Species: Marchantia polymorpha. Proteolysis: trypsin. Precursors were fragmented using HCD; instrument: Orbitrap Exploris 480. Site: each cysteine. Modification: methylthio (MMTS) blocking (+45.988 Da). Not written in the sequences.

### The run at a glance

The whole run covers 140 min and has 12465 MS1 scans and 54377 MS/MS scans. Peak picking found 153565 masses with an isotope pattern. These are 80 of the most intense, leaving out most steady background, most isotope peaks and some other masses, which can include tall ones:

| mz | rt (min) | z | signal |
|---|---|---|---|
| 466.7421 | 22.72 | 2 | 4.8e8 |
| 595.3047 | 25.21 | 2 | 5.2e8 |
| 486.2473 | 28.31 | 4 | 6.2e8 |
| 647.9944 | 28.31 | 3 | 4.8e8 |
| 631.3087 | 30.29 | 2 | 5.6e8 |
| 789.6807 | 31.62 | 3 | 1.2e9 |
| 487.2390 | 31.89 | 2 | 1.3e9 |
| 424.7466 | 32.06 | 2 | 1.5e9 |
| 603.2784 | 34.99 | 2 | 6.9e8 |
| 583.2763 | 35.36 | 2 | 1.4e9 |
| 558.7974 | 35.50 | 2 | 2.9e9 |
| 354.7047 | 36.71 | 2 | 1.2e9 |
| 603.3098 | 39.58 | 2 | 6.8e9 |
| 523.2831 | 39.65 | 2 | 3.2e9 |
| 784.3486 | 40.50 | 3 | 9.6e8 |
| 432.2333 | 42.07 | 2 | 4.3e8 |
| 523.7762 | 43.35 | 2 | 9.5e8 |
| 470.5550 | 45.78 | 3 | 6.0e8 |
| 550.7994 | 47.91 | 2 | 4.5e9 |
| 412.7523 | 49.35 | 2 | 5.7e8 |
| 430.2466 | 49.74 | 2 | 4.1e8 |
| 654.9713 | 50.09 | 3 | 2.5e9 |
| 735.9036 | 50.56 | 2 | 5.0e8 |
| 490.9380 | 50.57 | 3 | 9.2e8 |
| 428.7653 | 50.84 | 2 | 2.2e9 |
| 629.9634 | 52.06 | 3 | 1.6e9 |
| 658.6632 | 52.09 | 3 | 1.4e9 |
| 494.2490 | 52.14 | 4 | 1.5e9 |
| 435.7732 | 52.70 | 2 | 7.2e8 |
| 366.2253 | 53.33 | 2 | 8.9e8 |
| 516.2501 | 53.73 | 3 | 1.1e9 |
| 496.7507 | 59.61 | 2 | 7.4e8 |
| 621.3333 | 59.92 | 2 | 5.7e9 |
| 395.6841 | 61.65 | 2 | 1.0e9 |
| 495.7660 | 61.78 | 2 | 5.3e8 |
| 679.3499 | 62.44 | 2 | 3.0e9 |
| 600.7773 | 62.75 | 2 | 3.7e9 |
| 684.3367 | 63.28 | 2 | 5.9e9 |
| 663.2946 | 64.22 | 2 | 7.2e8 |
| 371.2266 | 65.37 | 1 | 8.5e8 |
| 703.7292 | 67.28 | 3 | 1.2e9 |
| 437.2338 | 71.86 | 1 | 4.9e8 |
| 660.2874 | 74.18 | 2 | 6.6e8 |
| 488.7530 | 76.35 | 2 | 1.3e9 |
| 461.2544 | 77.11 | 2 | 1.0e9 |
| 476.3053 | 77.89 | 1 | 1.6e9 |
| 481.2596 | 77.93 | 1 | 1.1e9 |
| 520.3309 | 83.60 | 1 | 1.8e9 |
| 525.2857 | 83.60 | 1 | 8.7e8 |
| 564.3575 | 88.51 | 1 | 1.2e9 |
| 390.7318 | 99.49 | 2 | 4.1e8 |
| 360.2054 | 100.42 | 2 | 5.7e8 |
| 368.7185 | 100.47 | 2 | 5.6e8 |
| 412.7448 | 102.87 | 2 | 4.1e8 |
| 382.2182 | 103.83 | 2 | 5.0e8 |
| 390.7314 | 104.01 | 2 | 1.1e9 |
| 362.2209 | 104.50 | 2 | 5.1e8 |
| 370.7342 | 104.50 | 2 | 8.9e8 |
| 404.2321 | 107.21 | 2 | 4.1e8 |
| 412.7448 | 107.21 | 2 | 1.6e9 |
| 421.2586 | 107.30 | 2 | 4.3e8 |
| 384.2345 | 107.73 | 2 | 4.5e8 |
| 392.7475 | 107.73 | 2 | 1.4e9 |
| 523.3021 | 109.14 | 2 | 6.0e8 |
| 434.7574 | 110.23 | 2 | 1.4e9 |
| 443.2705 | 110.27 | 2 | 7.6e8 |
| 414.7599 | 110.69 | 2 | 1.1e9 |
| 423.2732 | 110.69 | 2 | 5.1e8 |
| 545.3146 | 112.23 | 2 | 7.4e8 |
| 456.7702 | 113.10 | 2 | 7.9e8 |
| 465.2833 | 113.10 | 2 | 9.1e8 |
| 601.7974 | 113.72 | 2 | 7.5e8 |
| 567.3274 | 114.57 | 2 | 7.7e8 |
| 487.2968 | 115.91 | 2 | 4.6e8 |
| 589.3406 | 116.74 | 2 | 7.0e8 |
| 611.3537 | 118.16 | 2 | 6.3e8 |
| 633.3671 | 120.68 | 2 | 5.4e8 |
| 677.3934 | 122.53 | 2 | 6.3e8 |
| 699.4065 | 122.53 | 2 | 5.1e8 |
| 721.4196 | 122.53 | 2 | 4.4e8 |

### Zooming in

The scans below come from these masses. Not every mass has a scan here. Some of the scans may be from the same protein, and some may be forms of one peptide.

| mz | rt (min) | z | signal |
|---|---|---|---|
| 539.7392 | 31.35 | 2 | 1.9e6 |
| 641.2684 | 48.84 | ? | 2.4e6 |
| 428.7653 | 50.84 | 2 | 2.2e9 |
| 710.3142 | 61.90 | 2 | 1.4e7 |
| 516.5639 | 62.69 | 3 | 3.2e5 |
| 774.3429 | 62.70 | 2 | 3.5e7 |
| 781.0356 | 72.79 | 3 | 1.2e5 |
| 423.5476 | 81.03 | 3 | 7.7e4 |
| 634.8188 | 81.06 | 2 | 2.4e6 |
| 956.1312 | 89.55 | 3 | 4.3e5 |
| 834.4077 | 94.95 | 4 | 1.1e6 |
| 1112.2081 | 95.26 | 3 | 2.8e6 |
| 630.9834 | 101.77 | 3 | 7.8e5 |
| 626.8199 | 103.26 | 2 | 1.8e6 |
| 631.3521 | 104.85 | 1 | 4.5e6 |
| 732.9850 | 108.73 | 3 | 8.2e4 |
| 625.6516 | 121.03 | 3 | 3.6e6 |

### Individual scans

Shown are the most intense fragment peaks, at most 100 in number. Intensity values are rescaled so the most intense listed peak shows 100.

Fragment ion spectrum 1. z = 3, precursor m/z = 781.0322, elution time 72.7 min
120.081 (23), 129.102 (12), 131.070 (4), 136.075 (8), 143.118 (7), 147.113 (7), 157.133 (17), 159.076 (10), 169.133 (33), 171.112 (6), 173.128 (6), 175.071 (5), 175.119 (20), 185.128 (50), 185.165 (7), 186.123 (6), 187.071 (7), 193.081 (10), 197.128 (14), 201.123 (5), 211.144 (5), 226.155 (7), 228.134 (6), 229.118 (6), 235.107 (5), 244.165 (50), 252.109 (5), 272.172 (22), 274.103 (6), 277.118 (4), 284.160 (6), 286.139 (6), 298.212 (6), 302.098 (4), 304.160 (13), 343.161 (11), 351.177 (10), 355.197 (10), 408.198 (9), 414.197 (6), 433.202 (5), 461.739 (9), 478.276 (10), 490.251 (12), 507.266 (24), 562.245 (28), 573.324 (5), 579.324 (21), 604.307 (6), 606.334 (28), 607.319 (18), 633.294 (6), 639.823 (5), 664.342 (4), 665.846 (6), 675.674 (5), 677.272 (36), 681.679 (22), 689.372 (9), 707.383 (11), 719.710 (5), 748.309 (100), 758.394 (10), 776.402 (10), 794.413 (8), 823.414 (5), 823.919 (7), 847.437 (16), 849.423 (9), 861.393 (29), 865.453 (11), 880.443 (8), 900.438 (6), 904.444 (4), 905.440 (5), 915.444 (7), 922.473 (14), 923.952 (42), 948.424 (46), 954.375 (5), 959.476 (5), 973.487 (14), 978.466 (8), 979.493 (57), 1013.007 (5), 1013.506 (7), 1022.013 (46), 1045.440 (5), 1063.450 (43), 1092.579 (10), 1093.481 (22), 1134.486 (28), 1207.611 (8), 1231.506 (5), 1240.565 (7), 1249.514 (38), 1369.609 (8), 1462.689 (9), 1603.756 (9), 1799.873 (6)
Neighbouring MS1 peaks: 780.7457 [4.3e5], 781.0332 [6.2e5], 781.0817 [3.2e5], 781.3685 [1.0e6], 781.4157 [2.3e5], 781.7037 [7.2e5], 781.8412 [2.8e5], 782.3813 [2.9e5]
What each peak is: internal GL-CO 143.118, internal IA-CO 157.133, internal SA 159.076, internal GL 171.112, internal VT-CO 173.128, y1+ 175.119, internal IA 185.128, a2+ 186.123, internal DA 187.071, internal VT 201.123, internal GGL 228.134, internal LD 229.118, internal ADS 274.103, internal GLD 286.139, internal DAD 302.098, y2+ 304.160, internal GGLD 343.161, b3+ 351.177, b4+ 408.198, y3+ 433.202, b10++ 461.739, b11++ 490.251, b5+ 507.266, y4+ 562.245, b13++ 604.307, b6+ 606.334, b14++ 639.823, y5+ 677.272, b7-H2O+ 689.372, b7+ 707.383, y6+ 748.309, b8-H2O+ 776.402, b8+ 794.413, b9-H2O+ 847.437, y7+ 861.393, b9+ 865.453, b10-NH3+ 905.440, b10+ 922.473, y8+ 948.424, b11+ 979.493, y9-H2O+ 1045.440, y9+ 1063.450, b12+ 1092.579, y10+ 1134.486, b13+ 1207.611, y11-H2O+ 1231.506, y11+ 1249.514, b16-H2O+ 1462.689
ID: NVHGVVTSAGGLDADSIADEEER 99%
From: Biotin carboxyl carrier protein of acetyl-CoA carboxylase (AXG93_369s1080, A0A176VSK0)

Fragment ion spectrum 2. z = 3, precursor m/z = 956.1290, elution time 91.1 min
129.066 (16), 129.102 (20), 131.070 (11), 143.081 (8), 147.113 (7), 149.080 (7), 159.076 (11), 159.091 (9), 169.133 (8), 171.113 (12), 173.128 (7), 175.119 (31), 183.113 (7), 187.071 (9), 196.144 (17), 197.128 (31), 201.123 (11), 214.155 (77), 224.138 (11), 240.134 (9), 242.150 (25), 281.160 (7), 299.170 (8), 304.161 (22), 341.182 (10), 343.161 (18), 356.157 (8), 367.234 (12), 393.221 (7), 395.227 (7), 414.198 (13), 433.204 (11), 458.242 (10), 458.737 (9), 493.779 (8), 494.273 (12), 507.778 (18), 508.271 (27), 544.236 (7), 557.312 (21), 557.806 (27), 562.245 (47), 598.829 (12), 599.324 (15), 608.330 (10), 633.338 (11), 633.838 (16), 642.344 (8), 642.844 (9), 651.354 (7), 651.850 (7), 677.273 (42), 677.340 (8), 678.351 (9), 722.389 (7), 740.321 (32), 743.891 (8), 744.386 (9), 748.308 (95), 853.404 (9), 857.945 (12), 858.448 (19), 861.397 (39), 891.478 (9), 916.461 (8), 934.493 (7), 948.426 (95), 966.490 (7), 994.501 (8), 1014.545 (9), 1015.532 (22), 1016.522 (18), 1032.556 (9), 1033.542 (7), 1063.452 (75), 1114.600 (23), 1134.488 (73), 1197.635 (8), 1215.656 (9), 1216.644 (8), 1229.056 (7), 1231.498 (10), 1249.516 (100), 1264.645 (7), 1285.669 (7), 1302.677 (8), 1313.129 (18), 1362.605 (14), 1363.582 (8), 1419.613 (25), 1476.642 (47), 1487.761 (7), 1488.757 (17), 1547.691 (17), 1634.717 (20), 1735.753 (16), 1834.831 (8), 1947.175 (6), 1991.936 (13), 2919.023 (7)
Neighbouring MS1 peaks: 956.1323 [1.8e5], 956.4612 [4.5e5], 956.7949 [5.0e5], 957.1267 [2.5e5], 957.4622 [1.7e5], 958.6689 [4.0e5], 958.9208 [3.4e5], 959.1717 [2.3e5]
Against scan 1, this peptide measures about 525.29 Da heavier. The peaks in common include scan 1's y4+, y5+, y6+, y7+, y8+, y9+, y10+ and y11+. Moved by the same mass: scan 1's b5+ to 1032.556 (b10+ here).
What each peak is: internal AG 129.066, internal SA 159.076, internal IG 171.113, internal VT-CO 173.128, y1+ 175.119, internal VT-H2O 183.113, internal DA 187.071, internal VT 201.123, a2+ 214.155, b2-H2O+ 224.138, b2+ 242.150, b3-H2O+ 281.160, b3+ 299.170, y2+ 304.161, internal GGLD 343.161, internal VHGV 393.221, b4-NH3+ 395.227, y3+ 433.204, b9-H2O++ 458.242, b9-NH3++ 458.737, b10-H2O++ 507.778, b10-NH3++ 508.271, y4-H2O+ 544.236, b11-H2O++ 557.312, b11-NH3++ 557.806, y4+ 562.245, b12-NH3++ 608.330, b13-H2O++ 651.354, b13-NH3++ 651.850, y5+ 677.273, b7-NH3+ 722.389, b16-H2O++ 743.891, b16-NH3++ 744.386, y6+ 748.308, b18-H2O++ 857.945, b8-H2O+ 858.448, y7+ 861.397, b9-NH3+ 916.461, y8+ 948.426, b21-H2O++ 994.501, b10-H2O+ 1014.545, b10-NH3+ 1015.532, b10+ 1032.556, y9+ 1063.452, b11-NH3+ 1114.600, y10+ 1134.488, b12-NH3+ 1215.656, y11-H2O+ 1231.498, y11+ 1249.516, b13-NH3+ 1302.677, y26++ 1313.129, y12+ 1362.605, y13+ 1419.613, y14+ 1476.642, b16-NH3+ 1487.761, y15+ 1547.691, y16+ 1634.717, y17+ 1735.753, y18+ 1834.831
ID: QIGLNNVHGVVTSAGGLDADSIADEEER 99%
From: Biotin carboxyl carrier protein of acetyl-CoA carboxylase (AXG93_369s1080, A0A176VSK0)

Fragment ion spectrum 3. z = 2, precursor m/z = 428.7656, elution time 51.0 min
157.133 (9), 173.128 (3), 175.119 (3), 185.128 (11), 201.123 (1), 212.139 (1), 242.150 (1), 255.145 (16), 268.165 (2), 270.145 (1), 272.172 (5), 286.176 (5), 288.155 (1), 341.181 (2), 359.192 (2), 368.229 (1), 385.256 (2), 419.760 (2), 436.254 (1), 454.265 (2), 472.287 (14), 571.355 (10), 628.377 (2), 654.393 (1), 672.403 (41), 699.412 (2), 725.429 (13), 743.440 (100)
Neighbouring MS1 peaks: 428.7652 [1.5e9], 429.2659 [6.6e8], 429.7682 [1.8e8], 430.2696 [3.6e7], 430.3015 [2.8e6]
What each peak is: a2+ 157.133, internal LS-CO 173.128, y1+ 175.119, b2+ 185.128, internal LS 201.123, b3-H2O+ 268.165, b3+ 286.176, p-H2O++ 419.760, y5+ 571.355, y6-H2O+ 654.393, y6+ 672.403, y7-H2O+ 725.429, y7+ 743.440
ID: LATT(-18.01)LSLR 50% / LATTLS(-18.01)LR 35%
The doubt is over which residue is modified.
From: Biotin carboxyl carrier protein of acetyl-CoA carboxylase (AXG93_369s1080, A0A176VSK0)

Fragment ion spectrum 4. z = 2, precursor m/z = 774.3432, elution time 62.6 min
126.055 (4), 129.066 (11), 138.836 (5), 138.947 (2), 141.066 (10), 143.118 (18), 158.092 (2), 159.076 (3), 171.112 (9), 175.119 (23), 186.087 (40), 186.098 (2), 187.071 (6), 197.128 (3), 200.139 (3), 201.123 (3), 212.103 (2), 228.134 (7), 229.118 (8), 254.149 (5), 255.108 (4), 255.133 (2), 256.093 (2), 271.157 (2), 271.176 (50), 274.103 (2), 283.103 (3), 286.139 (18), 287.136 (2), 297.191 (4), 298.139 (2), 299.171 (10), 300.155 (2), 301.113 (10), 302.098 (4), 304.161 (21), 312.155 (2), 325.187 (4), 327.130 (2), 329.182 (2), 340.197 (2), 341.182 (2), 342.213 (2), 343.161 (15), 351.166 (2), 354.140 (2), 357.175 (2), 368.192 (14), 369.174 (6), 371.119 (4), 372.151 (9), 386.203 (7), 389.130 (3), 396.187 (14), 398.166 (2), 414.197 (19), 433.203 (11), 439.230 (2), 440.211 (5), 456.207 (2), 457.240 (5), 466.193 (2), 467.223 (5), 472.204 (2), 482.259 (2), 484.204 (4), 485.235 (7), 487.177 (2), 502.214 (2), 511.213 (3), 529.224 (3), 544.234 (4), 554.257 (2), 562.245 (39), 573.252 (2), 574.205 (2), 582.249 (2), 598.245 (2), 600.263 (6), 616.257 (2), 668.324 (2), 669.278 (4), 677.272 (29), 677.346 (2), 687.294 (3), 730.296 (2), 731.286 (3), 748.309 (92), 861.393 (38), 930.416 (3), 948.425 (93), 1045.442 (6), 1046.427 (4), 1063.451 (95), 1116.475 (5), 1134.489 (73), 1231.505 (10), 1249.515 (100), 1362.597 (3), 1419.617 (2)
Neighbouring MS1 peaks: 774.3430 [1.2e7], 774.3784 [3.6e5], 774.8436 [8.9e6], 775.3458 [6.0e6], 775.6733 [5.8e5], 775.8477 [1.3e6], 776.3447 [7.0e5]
Relative to scan 1, the neutral mass is about 793.40 Da lighter. Shared peaks include scan 1's y4+, y5+, y6+, y7+, y8+, y9+, y10+ and y11+. Moved by the same mass: scan 1's b10+ to 129.066 (b2+ here), b11+ to 186.087 (b3+ here), b12+ to 299.171 (b4+ here), b13+ to 414.197 (b5+ here).
What each peak is: b2+ 129.066, internal GL-CO 143.118, a3+ 158.092, internal DA-CO 159.076, internal GL 171.112, y1+ 175.119, b3+ 186.087, internal DA 187.071, internal SI 201.123, internal GGL 228.134, internal LD 229.118, internal ADS-H2O 256.093, a4+ 271.176, internal ADS 274.103, internal GLD 286.139, y2-NH3+ 287.136, b4+ 299.171, internal LDA 300.155, internal DAD 302.098, y2+ 304.161, internal GGLD 343.161, internal GLDA 357.175, a5+ 386.203, internal DADS 389.130, b5-H2O+ 396.187, b5+ 414.197, y3+ 433.203, a6+ 457.240, b6-H2O+ 467.223, b6+ 485.235, y4-H2O+ 544.234, y4+ 562.245, b7-H2O+ 582.249, b7+ 600.263, y11-H2O++ 616.257, b8-H2O+ 669.278, y5+ 677.272, b8+ 687.294, y6-H2O+ 730.296, y6-NH3+ 731.286, y6+ 748.309, y7+ 861.393, y8-H2O+ 930.416, y8+ 948.425, y9-H2O+ 1045.442, y9-NH3+ 1046.427, y9+ 1063.451, y10-H2O+ 1116.475, y10+ 1134.489, y11-H2O+ 1231.505, y11+ 1249.515, y12+ 1362.597, y13+ 1419.617
ID: AGGLDADSIADEEER 99%
From: Biotin carboxyl carrier protein of acetyl-CoA carboxylase (AXG93_369s1080, A0A176VSK0)

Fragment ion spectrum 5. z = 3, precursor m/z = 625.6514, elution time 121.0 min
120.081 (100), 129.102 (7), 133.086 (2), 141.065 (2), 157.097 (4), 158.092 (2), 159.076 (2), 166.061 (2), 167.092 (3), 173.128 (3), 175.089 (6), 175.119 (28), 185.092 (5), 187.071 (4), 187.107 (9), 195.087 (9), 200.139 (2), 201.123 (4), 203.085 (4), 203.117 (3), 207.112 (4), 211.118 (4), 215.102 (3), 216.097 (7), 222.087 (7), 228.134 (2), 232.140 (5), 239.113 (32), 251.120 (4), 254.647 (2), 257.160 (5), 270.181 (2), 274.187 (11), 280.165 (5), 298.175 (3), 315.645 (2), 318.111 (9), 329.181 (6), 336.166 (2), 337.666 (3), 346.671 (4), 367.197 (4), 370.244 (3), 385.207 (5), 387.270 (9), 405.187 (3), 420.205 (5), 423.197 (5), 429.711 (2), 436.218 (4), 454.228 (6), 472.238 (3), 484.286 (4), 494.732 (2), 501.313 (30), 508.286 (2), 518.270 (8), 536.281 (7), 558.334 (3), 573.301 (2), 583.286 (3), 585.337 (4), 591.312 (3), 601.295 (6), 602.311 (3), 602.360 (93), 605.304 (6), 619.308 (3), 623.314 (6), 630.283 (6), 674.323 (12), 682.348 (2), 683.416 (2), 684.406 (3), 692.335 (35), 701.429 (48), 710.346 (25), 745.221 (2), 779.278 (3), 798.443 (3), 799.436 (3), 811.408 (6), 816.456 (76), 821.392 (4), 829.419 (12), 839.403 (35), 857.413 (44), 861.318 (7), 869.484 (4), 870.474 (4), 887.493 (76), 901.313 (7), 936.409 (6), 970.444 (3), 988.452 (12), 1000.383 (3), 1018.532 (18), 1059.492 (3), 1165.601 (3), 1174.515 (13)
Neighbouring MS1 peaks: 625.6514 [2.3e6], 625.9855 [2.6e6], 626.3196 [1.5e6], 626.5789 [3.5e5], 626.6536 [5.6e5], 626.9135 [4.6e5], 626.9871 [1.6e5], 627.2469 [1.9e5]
What each peak is: imm F 120.081, internal PS-CO 157.097, y1-NH3+ 158.092, internal AD-CO 159.076, internal SI-CO 173.128, internal MA-CO 175.089, y1+ 175.119, internal PS 185.092, internal AD 187.071, internal DV-CO 187.107, internal NL-CO 200.139, internal SI 201.123, internal MA 203.085, a2+ 211.118, internal DV 215.102, internal TN 216.097, internal NL 228.134, b2+ 239.113, y2-NH3+ 257.160, y2+ 274.187, internal PSI-H2O 280.165, internal PSI 298.175, internal MAD 318.111, internal TNL 329.181, b3+ 336.166, b7-H2O++ 346.671, y3-NH3+ 370.244, internal PSIS 385.207, y3+ 387.270, b4-H2O+ 405.187, b8-H2O++ 420.205, b4+ 423.197, internal PSISS 472.238, y4-NH3+ 484.286, b9++ 494.732, y4+ 501.313, a5+ 508.286, b5-H2O+ 518.270, b5+ 536.281, y5-NH3+ 585.337, y5+ 602.360, b6-H2O+ 605.304, internal PSISSF 619.308, b6+ 623.314, a7+ 682.348, y6-H2O+ 683.416, y6-NH3+ 684.406, b7-H2O+ 692.335, y6+ 701.429, b7+ 710.346, y7-H2O+ 798.443, y7-NH3+ 799.436, y7+ 816.456, a8+ 829.419, b8-H2O+ 839.403, b8+ 857.413, y8-H2O+ 869.484, y8-NH3+ 870.474, y8+ 887.493, b9-H2O+ 970.444, b9+ 988.452, y9+ 1018.532, b10+ 1059.492, y10+ 1165.601, b11+ 1174.515
ID: THPSISSFMADVTNLVR 99%
From: Biotin carboxyl carrier protein of acetyl-CoA carboxylase (AXG93_369s1080, A0A176VSK0)

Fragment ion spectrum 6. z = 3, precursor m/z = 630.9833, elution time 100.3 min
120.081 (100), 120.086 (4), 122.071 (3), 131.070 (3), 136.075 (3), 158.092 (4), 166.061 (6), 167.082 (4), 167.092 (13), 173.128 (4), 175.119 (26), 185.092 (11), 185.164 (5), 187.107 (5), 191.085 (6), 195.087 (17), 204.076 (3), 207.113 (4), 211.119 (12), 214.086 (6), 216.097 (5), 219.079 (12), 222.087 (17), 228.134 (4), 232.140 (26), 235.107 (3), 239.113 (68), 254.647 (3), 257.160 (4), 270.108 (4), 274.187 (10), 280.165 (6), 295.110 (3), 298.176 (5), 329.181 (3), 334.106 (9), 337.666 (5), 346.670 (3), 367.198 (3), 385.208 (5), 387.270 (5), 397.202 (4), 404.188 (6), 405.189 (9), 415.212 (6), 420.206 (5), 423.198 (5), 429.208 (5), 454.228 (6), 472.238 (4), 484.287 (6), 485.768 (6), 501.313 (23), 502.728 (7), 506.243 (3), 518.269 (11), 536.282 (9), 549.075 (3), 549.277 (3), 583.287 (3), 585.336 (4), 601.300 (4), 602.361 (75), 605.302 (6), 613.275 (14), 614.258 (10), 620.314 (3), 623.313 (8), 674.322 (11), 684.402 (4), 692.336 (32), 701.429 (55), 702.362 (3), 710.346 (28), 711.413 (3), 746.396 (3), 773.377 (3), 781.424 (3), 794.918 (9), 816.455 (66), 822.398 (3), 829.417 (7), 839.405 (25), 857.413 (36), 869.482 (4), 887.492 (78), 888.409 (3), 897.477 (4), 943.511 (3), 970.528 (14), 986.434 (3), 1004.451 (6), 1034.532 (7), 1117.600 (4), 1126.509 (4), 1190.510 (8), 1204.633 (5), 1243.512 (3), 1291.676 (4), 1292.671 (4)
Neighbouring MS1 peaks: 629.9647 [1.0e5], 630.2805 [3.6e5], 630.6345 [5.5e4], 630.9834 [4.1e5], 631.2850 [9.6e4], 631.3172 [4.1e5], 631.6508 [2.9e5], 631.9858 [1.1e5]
Against scan 5, this peptide measures about 16.00 Da heavier. Shared peaks include scan 5's y1+, y2+, y3+, y4+, y5+, y6+, y7+ and y8+. Moved by the same mass, divided by the ion's charge: scan 5's b9+ to 1004.451, b9++ to 502.728, b11+ to 1190.510, y9+ to 1034.532.
What each peak is: imm F 120.081, y1-NH3+ 158.092, internal PS-H2O 167.082, y1+ 175.119, internal PS 185.092, internal M(+15.99)A-CO 191.085, internal SF-CO 207.113, a2+ 211.119, internal TN 216.097, internal M(+15.99)A 219.079, internal NL 228.134, internal SF 235.107, b2+ 239.113, y2-NH3+ 257.160, y2+ 274.187, internal PSI-H2O 280.165, internal FM(+15.99) 295.110, internal PSI 298.176, internal TNL 329.181, internal M(+15.99)AD 334.106, b7-H2O++ 346.670, internal PSIS 385.208, y3+ 387.270, b4-H2O+ 405.189, b8-H2O++ 420.206, b4+ 423.198, b8++ 429.208, internal PSISS 472.238, y4-NH3+ 484.287, y4+ 501.313, b9++ 502.728, b5-H2O+ 518.269, b5+ 536.282, y5-NH3+ 585.336, y5+ 602.361, b6-H2O+ 605.302, b6+ 623.313, y6-NH3+ 684.402, b7-H2O+ 692.336, y6+ 701.429, b7+ 710.346, y7+ 816.455, a8+ 829.417, b8-H2O+ 839.405, b8+ 857.413, y8-H2O+ 869.482, y8+ 887.492, y9-CH4SO+ 970.528, b9-H2O+ 986.434, b9+ 1004.451, y9+ 1034.532, y10-CH4SO+ 1117.600, b11-CH4SO+ 1126.509, b11+ 1190.510, y11-CH4SO+ 1204.633
ID: THPSISSFM(+15.99)ADVTNLVR 99%
From: Biotin carboxyl carrier protein of acetyl-CoA carboxylase (AXG93_369s1080, A0A176VSK0)

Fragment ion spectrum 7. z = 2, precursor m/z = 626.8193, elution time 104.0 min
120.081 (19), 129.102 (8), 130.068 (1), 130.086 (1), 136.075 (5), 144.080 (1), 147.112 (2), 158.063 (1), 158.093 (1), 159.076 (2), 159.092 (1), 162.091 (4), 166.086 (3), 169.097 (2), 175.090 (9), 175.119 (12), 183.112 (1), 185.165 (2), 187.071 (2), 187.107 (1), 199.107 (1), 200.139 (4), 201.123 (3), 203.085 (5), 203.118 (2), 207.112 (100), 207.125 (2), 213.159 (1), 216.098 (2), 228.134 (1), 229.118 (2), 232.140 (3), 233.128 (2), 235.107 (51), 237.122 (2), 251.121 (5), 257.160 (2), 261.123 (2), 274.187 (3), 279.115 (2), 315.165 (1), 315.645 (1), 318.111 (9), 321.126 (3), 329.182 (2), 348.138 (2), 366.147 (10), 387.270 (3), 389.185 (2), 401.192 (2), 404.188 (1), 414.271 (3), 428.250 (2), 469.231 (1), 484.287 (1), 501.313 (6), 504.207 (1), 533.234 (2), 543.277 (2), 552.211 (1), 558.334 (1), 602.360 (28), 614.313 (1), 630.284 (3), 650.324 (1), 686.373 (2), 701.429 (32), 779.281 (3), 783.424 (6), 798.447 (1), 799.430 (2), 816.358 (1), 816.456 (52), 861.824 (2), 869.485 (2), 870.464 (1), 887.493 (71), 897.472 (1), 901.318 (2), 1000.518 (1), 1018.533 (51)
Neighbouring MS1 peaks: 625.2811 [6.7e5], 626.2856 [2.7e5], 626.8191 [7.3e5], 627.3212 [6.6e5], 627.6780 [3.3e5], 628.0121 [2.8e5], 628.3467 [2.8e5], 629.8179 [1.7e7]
Compared with scan 5, this peptide measures about 622.31 Da lighter. Recurring here: scan 5's y2+, y3+, y4+, y5+, y6+, y7+, y8+ and y9+. Moved by the same mass: scan 5's b8+ to 235.107 (b2+ here), b9+ to 366.147 (b3+ here), b11+ to 552.211 (b5+ here).
What each peak is: imm F 120.081, y1-NH3+ 158.093, internal AD-CO 159.076, internal MA-CO 175.090, y1+ 175.119, internal VT-H2O 183.112, internal LV-CO 185.165, internal AD 187.071, internal NL-CO 200.139, internal VT 201.123, internal MA 203.085, a2+ 207.112, internal LV 213.159, internal TN 216.098, internal NL 228.134, b2+ 235.107, internal FM-CO 251.121, y2-NH3+ 257.160, y2+ 274.187, internal FM 279.115, internal VTN 315.165, internal MAD 318.111, internal TNL 329.182, b3-H2O+ 348.138, b3+ 366.147, y3+ 387.270, internal VTNL 428.250, y4-NH3+ 484.287, y4+ 501.313, b5+ 552.211, y5+ 602.360, y6+ 701.429, y7-H2O+ 798.447, y7-NH3+ 799.430, y7+ 816.456, y8-H2O+ 869.485, y8-NH3+ 870.464, y8+ 887.493, y9-H2O+ 1000.518, y9+ 1018.533
ID: SFMADVTNLVR 99%
From: Biotin carboxyl carrier protein of acetyl-CoA carboxylase (AXG93_369s1080, A0A176VSK0)

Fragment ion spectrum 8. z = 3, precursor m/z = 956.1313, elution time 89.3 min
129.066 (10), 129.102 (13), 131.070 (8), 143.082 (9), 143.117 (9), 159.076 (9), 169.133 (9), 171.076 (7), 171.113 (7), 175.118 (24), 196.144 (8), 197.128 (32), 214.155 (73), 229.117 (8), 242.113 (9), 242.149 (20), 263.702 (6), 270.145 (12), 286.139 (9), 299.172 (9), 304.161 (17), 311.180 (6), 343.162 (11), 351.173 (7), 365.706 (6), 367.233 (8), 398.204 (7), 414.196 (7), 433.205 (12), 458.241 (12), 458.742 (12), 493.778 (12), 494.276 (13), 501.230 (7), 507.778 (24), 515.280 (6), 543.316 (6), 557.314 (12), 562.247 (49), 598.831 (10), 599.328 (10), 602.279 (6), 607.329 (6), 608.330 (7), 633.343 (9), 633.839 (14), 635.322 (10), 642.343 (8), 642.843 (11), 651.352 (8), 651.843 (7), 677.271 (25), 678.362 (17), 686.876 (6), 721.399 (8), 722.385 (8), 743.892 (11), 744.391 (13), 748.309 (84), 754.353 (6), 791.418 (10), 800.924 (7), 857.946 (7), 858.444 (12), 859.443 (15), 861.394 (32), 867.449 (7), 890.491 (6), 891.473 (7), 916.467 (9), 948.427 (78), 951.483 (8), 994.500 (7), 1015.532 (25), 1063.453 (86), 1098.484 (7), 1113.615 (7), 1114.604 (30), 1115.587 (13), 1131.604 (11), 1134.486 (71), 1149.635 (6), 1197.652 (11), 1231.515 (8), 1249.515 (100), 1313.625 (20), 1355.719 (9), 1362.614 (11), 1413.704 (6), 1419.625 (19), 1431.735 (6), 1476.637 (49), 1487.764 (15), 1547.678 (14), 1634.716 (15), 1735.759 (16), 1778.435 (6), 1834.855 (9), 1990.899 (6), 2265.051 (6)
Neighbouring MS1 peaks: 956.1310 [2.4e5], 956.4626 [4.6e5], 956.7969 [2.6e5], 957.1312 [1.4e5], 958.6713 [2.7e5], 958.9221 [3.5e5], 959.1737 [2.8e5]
The same precursor as scan 2, but 2 min earlier. The peaks in common include scan 2's y10+, y11+, y12+, y13+, y14+, y15+, y16+ and y17+.
What each peak is: internal AG 129.066, internal IG-CO 143.117, internal SA 159.076, internal IG 171.113, y1+ 175.118, a2+ 214.155, internal LD 229.117, b2+ 242.149, internal GLD 286.139, b3+ 299.172, y2+ 304.161, internal GGLD 343.162, y3+ 433.205, b9-H2O++ 458.241, b9-NH3++ 458.742, b10-H2O++ 507.778, b11-H2O++ 557.314, y4+ 562.247, b12-NH3++ 608.330, b13-H2O++ 651.352, b13-NH3++ 651.843, y5+ 677.271, b14-H2O++ 686.876, b7-H2O+ 721.399, b7-NH3+ 722.385, b16-H2O++ 743.892, b16-NH3++ 744.391, y6+ 748.309, b17-NH3++ 800.924, b18-H2O++ 857.946, b18-H2O++ isotope 858.444, b8-NH3+ 859.443, y7+ 861.394, b9-NH3+ 916.467, y8+ 948.427, b20-NH3++ 951.483, b21-H2O++ 994.500, b10-NH3+ 1015.532, y9+ 1063.453, b11-H2O+ 1113.615, b11-NH3+ 1114.604, y10+ 1134.486, y11-H2O+ 1231.515, y11+ 1249.515, y12+ 1362.614, y13+ 1419.625, y14+ 1476.637, b16-NH3+ 1487.764, y15+ 1547.678, y16+ 1634.716, y17+ 1735.759, y20+ 1990.899
ID: QIGLNNVHGVVTSAGGLDADSIADEEER 99%
From: Biotin carboxyl carrier protein of acetyl-CoA carboxylase (AXG93_369s1080, A0A176VSK0)

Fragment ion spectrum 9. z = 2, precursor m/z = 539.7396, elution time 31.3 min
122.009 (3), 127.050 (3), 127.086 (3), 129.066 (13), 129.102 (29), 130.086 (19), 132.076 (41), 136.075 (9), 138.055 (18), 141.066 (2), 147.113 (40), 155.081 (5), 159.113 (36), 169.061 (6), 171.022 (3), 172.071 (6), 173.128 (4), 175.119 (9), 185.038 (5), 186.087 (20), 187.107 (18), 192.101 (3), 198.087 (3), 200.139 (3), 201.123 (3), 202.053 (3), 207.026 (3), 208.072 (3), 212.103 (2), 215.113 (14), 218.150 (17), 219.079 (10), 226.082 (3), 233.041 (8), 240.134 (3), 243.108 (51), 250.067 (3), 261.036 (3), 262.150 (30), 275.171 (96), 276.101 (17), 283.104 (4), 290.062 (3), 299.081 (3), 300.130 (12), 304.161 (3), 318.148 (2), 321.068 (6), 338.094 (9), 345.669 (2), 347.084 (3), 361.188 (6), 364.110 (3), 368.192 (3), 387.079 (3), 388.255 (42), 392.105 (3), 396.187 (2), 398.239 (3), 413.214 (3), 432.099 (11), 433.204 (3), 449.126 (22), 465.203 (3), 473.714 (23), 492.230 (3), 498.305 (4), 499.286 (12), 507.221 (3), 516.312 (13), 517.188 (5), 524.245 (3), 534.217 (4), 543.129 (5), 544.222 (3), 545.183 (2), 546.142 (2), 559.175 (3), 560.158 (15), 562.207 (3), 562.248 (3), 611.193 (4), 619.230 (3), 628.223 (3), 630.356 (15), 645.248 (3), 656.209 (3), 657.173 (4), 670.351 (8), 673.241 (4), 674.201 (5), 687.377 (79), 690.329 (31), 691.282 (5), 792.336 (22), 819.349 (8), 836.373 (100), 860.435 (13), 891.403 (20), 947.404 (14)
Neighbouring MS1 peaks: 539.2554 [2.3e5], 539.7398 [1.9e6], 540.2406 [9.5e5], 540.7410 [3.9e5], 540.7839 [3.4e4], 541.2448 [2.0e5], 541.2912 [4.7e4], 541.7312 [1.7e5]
What each peak is: internal GA 129.066, y1-H2O+ 129.102, y1-NH3+ 130.086, y1+ 147.113, internal GN 172.071, internal GQ 186.087, y2-H2O+ 200.139, y2-NH3+ 201.123, internal CG 207.026, a3+ 215.113, y2+ 218.150, b3-NH3+ 226.082, b3+ 243.108, y3+ 275.171, internal GNQ 300.130, internal CGN 321.068, a4+ 364.110, y4+ 388.255, b4+ 392.105, internal GNQI 413.214, b5-NH3+ 432.099, b5+ 449.126, y5-NH3+ 499.286, y5+ 516.312, b6-NH3+ 546.142, y6+ 630.356, y7-NH3+ 670.351, b7-NH3+ 674.201, y7+ 687.377, y8-NH3+ 819.349, y8+ 836.373, y9-NH3+ 947.404
ID: GGQCGNQIGAK 99%
From: Tubulin beta chain (AXG93_3818s1120, A0A176VGT6)

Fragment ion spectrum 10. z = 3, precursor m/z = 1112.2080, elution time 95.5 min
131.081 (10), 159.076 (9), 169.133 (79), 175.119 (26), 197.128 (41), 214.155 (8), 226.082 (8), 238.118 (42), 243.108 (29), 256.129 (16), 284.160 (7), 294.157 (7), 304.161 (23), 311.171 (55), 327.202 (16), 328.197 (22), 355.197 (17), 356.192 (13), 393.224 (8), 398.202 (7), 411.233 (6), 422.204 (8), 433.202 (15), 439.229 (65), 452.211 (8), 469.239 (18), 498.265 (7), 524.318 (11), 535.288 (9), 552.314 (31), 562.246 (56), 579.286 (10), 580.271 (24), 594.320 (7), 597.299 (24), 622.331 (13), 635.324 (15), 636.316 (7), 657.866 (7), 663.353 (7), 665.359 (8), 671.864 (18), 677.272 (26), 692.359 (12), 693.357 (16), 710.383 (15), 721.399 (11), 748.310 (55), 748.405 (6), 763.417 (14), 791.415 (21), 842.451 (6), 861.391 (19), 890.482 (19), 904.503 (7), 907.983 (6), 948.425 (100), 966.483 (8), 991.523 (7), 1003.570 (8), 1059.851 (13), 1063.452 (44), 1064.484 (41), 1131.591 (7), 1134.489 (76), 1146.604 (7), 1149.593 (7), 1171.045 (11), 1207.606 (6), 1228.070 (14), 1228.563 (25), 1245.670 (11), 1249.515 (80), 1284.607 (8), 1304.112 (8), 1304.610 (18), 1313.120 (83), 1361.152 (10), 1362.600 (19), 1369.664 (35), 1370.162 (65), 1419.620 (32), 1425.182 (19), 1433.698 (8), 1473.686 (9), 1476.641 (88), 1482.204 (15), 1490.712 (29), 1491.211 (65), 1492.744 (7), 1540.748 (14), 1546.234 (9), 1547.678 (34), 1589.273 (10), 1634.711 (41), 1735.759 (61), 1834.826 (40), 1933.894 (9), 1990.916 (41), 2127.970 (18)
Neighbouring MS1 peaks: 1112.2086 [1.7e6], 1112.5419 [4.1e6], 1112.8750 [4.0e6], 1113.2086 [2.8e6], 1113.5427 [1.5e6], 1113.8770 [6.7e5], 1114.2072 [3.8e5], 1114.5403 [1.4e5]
Relative to scan 8, the neutral mass is about 468.23 Da heavier. The peaks in common include that scan's y11+, y12+, y13+, y14+, y15+, y16+, y17+ and y20+. Shifted by that mass: that scan's b2+ to 710.383 (b7+ here).
What each peak is: a2+ 131.081, b2+ 159.076, internal PV-CO 169.133, y1+ 175.119, internal PV 197.128, b3-H2O+ 238.118, internal NQ 243.108, b3+ 256.129, internal SPV 284.160, internal VHG 294.157, y2+ 304.161, internal PVN 311.171, a4+ 327.202, b4+ 355.197, internal NQI 356.192, internal VHGV 393.224, internal SPVN 398.202, y3+ 433.202, internal PVNQ 439.229, b5-NH3+ 452.211, b5+ 469.239, internal PVNQI 552.314, y4+ 562.246, b6-H2O+ 579.286, b6-NH3+ 580.271, b6+ 597.299, y5+ 677.272, b7-NH3+ 693.357, b7+ 710.383, y6+ 748.310, b17-NH3++ 842.451, y7+ 861.391, y8+ 948.425, y9+ 1063.452, y21++ 1064.484, y10+ 1134.489, y23++ 1171.045, y24++ 1228.070, y24++ isotope 1228.563, y11+ 1249.515, y25++ 1284.607, y26-H2O++ 1304.112, y26-NH3++ 1304.610, y26++ 1313.120, y27-NH3++ 1361.152, y12+ 1362.600, y27++ 1369.664, y27++ isotope 1370.162, y13+ 1419.620, y28-NH3++ 1425.182, y28++ 1433.698, y14+ 1476.641, y29-NH3++ 1482.204, y29++ 1490.712, y29++ isotope 1491.211, y15+ 1547.678, y16+ 1634.711, y17+ 1735.759, y18+ 1834.826, y19+ 1933.894, y20+ 1990.916, y21+ 2127.970
ID: ASPVNQIGLNNVHGVVTSAGGLDADSIADEEER 99%
From: Biotin carboxyl carrier protein of acetyl-CoA carboxylase (AXG93_369s1080, A0A176VSK0)

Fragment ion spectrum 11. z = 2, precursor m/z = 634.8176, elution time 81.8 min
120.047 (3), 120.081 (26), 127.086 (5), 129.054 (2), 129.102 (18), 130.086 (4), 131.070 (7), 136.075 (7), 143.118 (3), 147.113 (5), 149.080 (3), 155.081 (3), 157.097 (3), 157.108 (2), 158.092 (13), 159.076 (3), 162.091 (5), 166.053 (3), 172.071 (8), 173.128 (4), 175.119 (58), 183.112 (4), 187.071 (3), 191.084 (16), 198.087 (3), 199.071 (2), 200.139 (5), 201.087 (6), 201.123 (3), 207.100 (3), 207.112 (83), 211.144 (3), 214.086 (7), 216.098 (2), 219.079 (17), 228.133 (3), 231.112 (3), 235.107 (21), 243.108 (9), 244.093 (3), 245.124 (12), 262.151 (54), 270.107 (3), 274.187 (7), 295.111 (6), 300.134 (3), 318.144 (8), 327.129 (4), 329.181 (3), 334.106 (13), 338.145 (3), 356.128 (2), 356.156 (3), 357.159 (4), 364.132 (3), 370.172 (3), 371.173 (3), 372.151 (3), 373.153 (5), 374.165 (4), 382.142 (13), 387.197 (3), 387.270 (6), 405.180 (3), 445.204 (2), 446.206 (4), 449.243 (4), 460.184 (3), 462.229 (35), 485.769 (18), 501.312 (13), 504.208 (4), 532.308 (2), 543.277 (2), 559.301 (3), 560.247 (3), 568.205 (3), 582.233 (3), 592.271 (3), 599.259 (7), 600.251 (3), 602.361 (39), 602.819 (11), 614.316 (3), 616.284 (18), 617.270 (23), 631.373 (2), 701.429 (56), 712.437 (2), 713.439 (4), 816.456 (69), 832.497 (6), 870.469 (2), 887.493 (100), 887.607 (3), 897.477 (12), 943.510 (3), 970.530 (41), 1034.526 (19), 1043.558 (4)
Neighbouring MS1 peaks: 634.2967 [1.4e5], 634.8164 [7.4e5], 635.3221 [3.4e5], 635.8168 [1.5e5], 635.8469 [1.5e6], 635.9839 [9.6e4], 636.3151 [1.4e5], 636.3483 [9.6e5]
Against scan 7, this peptide measures about 16.00 Da heavier. The peaks in common include that scan's y1+, y2+, y3+, y4+, y5+, y6+, y7+ and y8+. Shifted by that mass: scan 7's b3+ to 382.142, b5+ to 568.205, y9+ to 1034.526.
What each peak is: imm F 120.081, y1-H2O+ 157.108, y1-NH3+ 158.092, internal AD-CO 159.076, internal VT-CO 173.128, y1+ 175.119, internal VT-H2O 183.112, internal AD 187.071, internal M(+15.99)A-CO 191.084, internal TN-H2O 198.087, internal NL-CO 200.139, internal VT 201.123, a2+ 207.112, internal TN 216.098, internal M(+15.99)A 219.079, internal NL 228.133, b2+ 235.107, y2+ 274.187, internal FM(+15.99) 295.111, b3-CH4SO+ 318.144, internal TNL 329.181, internal M(+15.99)AD 334.106, b3-H2O+ 364.132, b3+ 382.142, y3+ 387.270, y4+ 501.312, b5-CH4SO+ 504.208, b5+ 568.205, y5+ 602.361, p-CH4SO++ 602.819, y6+ 701.429, y7+ 816.456, y8-NH3+ 870.469, y8+ 887.493, y9-CH4SO+ 970.530, y9+ 1034.526
ID: SFM(+15.99)ADVTNLVR 99%
From: Biotin carboxyl carrier protein of acetyl-CoA carboxylase (AXG93_369s1080, A0A176VSK0)

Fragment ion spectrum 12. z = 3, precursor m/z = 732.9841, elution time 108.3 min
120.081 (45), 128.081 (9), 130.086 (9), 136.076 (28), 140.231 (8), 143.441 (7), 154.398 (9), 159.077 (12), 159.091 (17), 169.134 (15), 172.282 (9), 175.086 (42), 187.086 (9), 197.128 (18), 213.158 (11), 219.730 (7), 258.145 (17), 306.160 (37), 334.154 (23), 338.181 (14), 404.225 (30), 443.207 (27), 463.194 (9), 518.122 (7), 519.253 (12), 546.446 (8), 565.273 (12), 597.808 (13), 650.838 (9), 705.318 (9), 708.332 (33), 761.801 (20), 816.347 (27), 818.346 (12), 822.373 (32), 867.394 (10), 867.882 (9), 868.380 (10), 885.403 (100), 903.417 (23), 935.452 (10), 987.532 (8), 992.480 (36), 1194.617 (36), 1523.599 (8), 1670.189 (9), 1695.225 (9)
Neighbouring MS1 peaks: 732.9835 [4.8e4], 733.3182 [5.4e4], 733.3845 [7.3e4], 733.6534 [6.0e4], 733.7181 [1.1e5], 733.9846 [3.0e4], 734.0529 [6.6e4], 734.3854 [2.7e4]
What each peak is: imm F 120.081, imm Y 136.076, imm W 159.091, a2+ 306.160, b2+ 334.154, y2+ 338.181, b3+ 463.194, y10++ 565.273, y6+ 708.332, y13++ 761.801, y14++ 818.346, y7+ 822.373, y15++ 867.882, y15++ isotope 868.380, y8+ 935.452, y9+ 992.480
ID: FWEVICDEHGINPSGEYR 99%
From: Tubulin beta chain (AXG93_3818s1120, A0A176VGT6)

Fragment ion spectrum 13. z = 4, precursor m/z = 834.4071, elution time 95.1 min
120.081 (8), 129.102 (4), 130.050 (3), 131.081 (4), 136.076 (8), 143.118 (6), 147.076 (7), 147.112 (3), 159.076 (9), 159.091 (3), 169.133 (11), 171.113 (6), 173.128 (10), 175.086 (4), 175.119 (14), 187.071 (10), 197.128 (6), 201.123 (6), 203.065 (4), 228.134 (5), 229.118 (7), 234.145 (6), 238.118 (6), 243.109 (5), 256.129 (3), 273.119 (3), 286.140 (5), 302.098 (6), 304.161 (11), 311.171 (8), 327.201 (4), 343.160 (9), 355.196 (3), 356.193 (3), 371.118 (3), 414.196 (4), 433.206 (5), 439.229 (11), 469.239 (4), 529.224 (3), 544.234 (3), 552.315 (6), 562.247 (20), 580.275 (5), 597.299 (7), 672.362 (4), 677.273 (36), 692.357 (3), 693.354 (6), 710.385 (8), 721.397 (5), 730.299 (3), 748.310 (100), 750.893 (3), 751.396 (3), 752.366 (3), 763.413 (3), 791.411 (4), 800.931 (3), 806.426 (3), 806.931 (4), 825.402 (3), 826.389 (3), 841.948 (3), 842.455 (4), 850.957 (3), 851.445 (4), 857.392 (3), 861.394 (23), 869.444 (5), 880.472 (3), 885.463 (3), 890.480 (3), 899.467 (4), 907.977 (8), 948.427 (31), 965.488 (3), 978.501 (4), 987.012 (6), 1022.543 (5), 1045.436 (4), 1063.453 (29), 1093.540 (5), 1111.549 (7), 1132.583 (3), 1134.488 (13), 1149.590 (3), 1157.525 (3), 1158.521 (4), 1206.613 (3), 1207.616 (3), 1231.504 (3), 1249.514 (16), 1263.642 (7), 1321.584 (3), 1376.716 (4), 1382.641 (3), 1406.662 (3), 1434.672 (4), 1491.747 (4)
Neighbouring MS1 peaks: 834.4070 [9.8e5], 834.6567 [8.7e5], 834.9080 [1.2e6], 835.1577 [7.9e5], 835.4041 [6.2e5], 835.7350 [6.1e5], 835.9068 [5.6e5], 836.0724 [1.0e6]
The same neutral mass as scan 10, at another charge and at about the same time. The peaks in common include scan 10's y4+, y5+, y6+, y7+, y8+, y9+, y10+ and y11+.
What each peak is: a2+ 131.081, internal IG-CO 143.118, b2+ 159.076, internal PV-CO 169.133, internal IG 171.113, internal VT-CO 173.128, y1+ 175.119, internal DA 187.071, internal PV 197.128, internal VT 201.123, internal DS 203.065, a3+ 228.134, internal LD 229.118, b3-H2O+ 238.118, internal NQ 243.109, b3+ 256.129, internal SAGG 273.119, internal GLD 286.140, internal DAD 302.098, y2+ 304.161, internal PVN 311.171, a4+ 327.201, internal GGLD 343.160, b4+ 355.196, internal NQI 356.193, y3+ 433.206, internal PVNQ 439.229, b5+ 469.239, y4-H2O+ 544.234, internal PVNQI 552.315, y4+ 562.247, b6-NH3+ 580.275, b6+ 597.299, y5+ 677.273, b14-H2O++ 692.357, b7-NH3+ 693.354, b7+ 710.385, y6-H2O+ 730.299, y6+ 748.310, b15++ 750.893, b15++ isotope 751.396, b17-H2O++ 841.948, b17-H2O++ isotope 842.455, b17++ 850.957, y7+ 861.394, b18-H2O++ 885.463, y8+ 948.427, b21-NH3++ 978.501, b21++ 987.012, y9-H2O+ 1045.436, y9+ 1063.453, y10+ 1134.488, y11-H2O+ 1231.504, y11+ 1249.514
ID: ASPVNQIGLNNVHGVVTSAGGLDADSIADEEER 99%
From: Biotin carboxyl carrier protein of acetyl-CoA carboxylase (AXG93_369s1080, A0A176VSK0)

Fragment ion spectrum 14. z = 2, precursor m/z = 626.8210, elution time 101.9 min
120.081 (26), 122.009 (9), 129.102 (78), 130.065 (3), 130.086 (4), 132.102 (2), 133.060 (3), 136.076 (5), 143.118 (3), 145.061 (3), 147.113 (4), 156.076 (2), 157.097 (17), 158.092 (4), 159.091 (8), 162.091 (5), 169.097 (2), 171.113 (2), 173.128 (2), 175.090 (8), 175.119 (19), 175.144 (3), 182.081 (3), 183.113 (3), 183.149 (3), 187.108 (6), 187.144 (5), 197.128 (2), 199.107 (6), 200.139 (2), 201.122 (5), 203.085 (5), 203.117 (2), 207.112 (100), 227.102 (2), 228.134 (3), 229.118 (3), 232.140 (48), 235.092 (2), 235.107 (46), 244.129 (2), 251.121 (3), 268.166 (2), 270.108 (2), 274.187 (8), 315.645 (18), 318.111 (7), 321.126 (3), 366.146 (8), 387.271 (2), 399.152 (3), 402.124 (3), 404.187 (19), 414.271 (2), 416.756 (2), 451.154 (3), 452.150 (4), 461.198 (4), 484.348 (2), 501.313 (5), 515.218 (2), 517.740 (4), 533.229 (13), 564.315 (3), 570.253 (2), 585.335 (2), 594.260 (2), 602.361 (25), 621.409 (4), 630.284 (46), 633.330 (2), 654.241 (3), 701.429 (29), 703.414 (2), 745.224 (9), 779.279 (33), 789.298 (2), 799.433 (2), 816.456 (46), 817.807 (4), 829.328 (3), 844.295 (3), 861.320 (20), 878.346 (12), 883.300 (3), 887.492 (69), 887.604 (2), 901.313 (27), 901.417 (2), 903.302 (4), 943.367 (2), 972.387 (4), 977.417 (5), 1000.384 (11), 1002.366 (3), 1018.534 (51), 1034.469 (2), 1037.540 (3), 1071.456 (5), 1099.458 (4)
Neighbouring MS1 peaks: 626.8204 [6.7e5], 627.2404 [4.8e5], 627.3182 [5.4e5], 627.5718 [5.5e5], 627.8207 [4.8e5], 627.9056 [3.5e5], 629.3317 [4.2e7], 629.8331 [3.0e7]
The same precursor as scan 7, but 2 min earlier. Recurring here: scan 7's y2+, y3+, y4+, y5+, y6+, y7+, y8+ and y9+.
What each peak is: imm F 120.081, y1-NH3+ 158.092, internal VT-CO 173.128, internal MA-CO 175.090, y1+ 175.119, internal VT-H2O 183.113, internal NL-CO 200.139, internal VT 201.122, internal MA 203.085, a2+ 207.112, internal NL 228.134, b2+ 235.107, y2+ 274.187, internal MAD 318.111, b3+ 366.146, y3+ 387.271, y4+ 501.313, y5-NH3+ 585.335, y5+ 602.361, y6+ 701.429, y7-NH3+ 799.433, y7+ 816.456, y8+ 887.492, y9+ 1018.534
ID: SFMADVTNLVR 99%
From: Biotin carboxyl carrier protein of acetyl-CoA carboxylase (AXG93_369s1080, A0A176VSK0)

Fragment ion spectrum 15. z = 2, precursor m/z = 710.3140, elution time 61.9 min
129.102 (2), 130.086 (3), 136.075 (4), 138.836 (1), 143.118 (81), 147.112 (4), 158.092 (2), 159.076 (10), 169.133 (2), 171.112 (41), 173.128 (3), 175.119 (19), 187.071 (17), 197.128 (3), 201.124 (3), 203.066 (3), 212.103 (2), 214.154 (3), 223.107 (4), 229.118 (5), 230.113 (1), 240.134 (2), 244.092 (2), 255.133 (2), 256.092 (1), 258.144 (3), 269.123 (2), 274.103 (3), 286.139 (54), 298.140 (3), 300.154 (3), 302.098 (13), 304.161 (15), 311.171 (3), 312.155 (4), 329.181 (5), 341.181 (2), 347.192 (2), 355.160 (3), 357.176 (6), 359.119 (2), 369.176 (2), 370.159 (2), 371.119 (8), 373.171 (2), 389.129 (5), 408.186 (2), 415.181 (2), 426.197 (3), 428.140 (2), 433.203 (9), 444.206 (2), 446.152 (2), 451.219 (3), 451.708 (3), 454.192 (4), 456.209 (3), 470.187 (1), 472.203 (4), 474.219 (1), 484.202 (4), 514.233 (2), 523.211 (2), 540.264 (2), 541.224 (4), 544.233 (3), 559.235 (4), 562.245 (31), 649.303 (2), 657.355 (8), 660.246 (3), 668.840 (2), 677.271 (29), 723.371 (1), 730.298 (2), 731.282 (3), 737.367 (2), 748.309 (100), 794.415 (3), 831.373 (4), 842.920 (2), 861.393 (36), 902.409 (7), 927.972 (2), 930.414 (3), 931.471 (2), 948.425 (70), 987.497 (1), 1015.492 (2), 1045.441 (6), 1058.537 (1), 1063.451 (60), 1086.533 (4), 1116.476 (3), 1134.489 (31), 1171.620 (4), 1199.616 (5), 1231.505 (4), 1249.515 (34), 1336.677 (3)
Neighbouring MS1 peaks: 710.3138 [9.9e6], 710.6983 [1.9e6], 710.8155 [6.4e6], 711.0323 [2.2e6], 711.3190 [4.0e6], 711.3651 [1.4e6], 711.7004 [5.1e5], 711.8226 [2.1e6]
Compared with scan 4, this peptide measures about 128.06 Da lighter. The peaks in common include that scan's y4+, y5+, y6+, y7+, y8+, y9+, y10+ and y11+. Moved by the same mass: that scan's b4+ to 171.112 (b2+ here), b5+ to 286.139 (b3+ here), b6+ to 357.176 (b4+ here), b7+ to 472.203 (b5+ here), b8+ to 559.235 (b6+ here).
What each peak is: a2+ 143.118, y1-NH3+ 158.092, internal DA-CO 159.076, b2+ 171.112, internal SI-CO 173.128, y1+ 175.119, internal DA 187.071, internal SI 201.124, internal DS 203.066, internal LD 229.118, internal ADS-H2O 256.092, a3+ 258.144, internal ADS 274.103, b3+ 286.139, internal LDA 300.154, internal DAD 302.098, y2+ 304.161, a4+ 329.181, b4+ 357.176, internal DADS 389.129, internal LDAD 415.181, y3+ 433.203, a5+ 444.206, b5-H2O+ 454.192, b5+ 472.203, b6-H2O+ 541.224, y4-H2O+ 544.233, b6+ 559.235, y4+ 562.245, y5-NH3+ 660.246, y5+ 677.271, y6-H2O+ 730.298, y6-NH3+ 731.282, y6+ 748.309, y7+ 861.393, y8-H2O+ 930.414, y8+ 948.425, y9-H2O+ 1045.441, y9+ 1063.451, b11+ 1116.476, y10+ 1134.489, y11-H2O+ 1231.505, y11+ 1249.515
ID: GLDADSIADEEER 99%
From: Biotin carboxyl carrier protein of acetyl-CoA carboxylase (AXG93_369s1080, A0A176VSK0)

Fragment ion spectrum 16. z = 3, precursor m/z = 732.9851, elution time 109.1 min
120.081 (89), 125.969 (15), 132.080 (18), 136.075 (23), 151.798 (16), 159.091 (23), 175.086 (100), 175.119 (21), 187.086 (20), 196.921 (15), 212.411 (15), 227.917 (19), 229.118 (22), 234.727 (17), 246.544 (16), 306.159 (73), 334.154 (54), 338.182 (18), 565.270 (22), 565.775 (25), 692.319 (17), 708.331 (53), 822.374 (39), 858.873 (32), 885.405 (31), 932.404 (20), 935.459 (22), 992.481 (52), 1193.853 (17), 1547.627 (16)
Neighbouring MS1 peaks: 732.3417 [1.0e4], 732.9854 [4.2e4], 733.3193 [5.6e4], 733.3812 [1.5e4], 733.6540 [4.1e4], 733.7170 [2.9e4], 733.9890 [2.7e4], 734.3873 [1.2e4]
Same precursor as scan 12. Shared peaks include that scan's b2+, y2+, y6+, y7+, y8+, y9+ and y10++.
What each peak is: imm F 120.081, imm Y 136.075, imm W 159.091, y1+ 175.119, internal EV 229.118, a2+ 306.159, b2+ 334.154, y2+ 338.182, y10++ 565.270, y10++ isotope 565.775, y6+ 708.331, y7+ 822.374, y15-H2O++ 858.873, y16++ 932.404, y8+ 935.459, y9+ 992.481
ID: FWEVICDEHGINPSGEYR 90%
From: Tubulin beta chain (AXG93_3818s1120, A0A176VGT6)

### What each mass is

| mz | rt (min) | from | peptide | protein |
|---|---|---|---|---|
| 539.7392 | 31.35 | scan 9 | GGQCGNQIGAK | Tubulin beta chain (A0A176VGT6) |
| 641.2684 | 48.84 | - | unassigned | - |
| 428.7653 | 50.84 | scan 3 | LATT(-18.01)LSLR (site uncertain) | Biotin carboxyl carrier protein of acetyl-CoA carboxylase (A0A176VSK0) |
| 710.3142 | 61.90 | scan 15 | GLDADSIADEEER | Biotin carboxyl carrier protein of acetyl-CoA carboxylase (A0A176VSK0) |
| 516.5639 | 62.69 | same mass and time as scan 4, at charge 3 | AGGLDADSIADEEER | Biotin carboxyl carrier protein of acetyl-CoA carboxylase (A0A176VSK0) |
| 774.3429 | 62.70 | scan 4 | AGGLDADSIADEEER | Biotin carboxyl carrier protein of acetyl-CoA carboxylase (A0A176VSK0) |
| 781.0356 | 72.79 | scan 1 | NVHGVVTSAGGLDADSIADEEER | Biotin carboxyl carrier protein of acetyl-CoA carboxylase (A0A176VSK0) |
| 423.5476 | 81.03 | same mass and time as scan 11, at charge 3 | SFM(+15.99)ADVTNLVR | Biotin carboxyl carrier protein of acetyl-CoA carboxylase (A0A176VSK0) |
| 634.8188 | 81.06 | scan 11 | SFM(+15.99)ADVTNLVR | Biotin carboxyl carrier protein of acetyl-CoA carboxylase (A0A176VSK0) |
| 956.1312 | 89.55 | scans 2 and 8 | QIGLNNVHGVVTSAGGLDADSIADEEER | Biotin carboxyl carrier protein of acetyl-CoA carboxylase (A0A176VSK0) |
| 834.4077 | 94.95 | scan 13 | ASPVNQIGLNNVHGVVTSAGGLDADSIADEEER | Biotin carboxyl carrier protein of acetyl-CoA carboxylase (A0A176VSK0) |
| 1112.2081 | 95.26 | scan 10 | ASPVNQIGLNNVHGVVTSAGGLDADSIADEEER | Biotin carboxyl carrier protein of acetyl-CoA carboxylase (A0A176VSK0) |
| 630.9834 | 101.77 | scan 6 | THPSISSFM(+15.99)ADVTNLVR | Biotin carboxyl carrier protein of acetyl-CoA carboxylase (A0A176VSK0) |
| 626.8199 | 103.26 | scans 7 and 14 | SFMADVTNLVR | Biotin carboxyl carrier protein of acetyl-CoA carboxylase (A0A176VSK0) |
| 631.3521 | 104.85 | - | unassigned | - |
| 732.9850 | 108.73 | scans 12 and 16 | FWEVICDEHGINPSGEYR | Tubulin beta chain (A0A176VGT6) |
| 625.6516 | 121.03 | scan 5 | THPSISSFMADVTNLVR | Biotin carboxyl carrier protein of acetyl-CoA carboxylase (A0A176VSK0) |

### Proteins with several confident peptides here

- Scans 1, 2, 3, 4, 5, 6, 7, 8, 10, 11, 13, 14 and 15: 8 peptides of Biotin carboxyl carrier protein of acetyl-CoA carboxylase (AXG93_369s1080, A0A176VSK0). These scans cover residues 87-94, 124-156 and 166-182 of its 344 residues.
- Scans 9, 12 and 16: 2 peptides of Tubulin beta chain (AXG93_3818s1120, A0A176VGT6). These scans cover residues 210-238 of its 646 residues.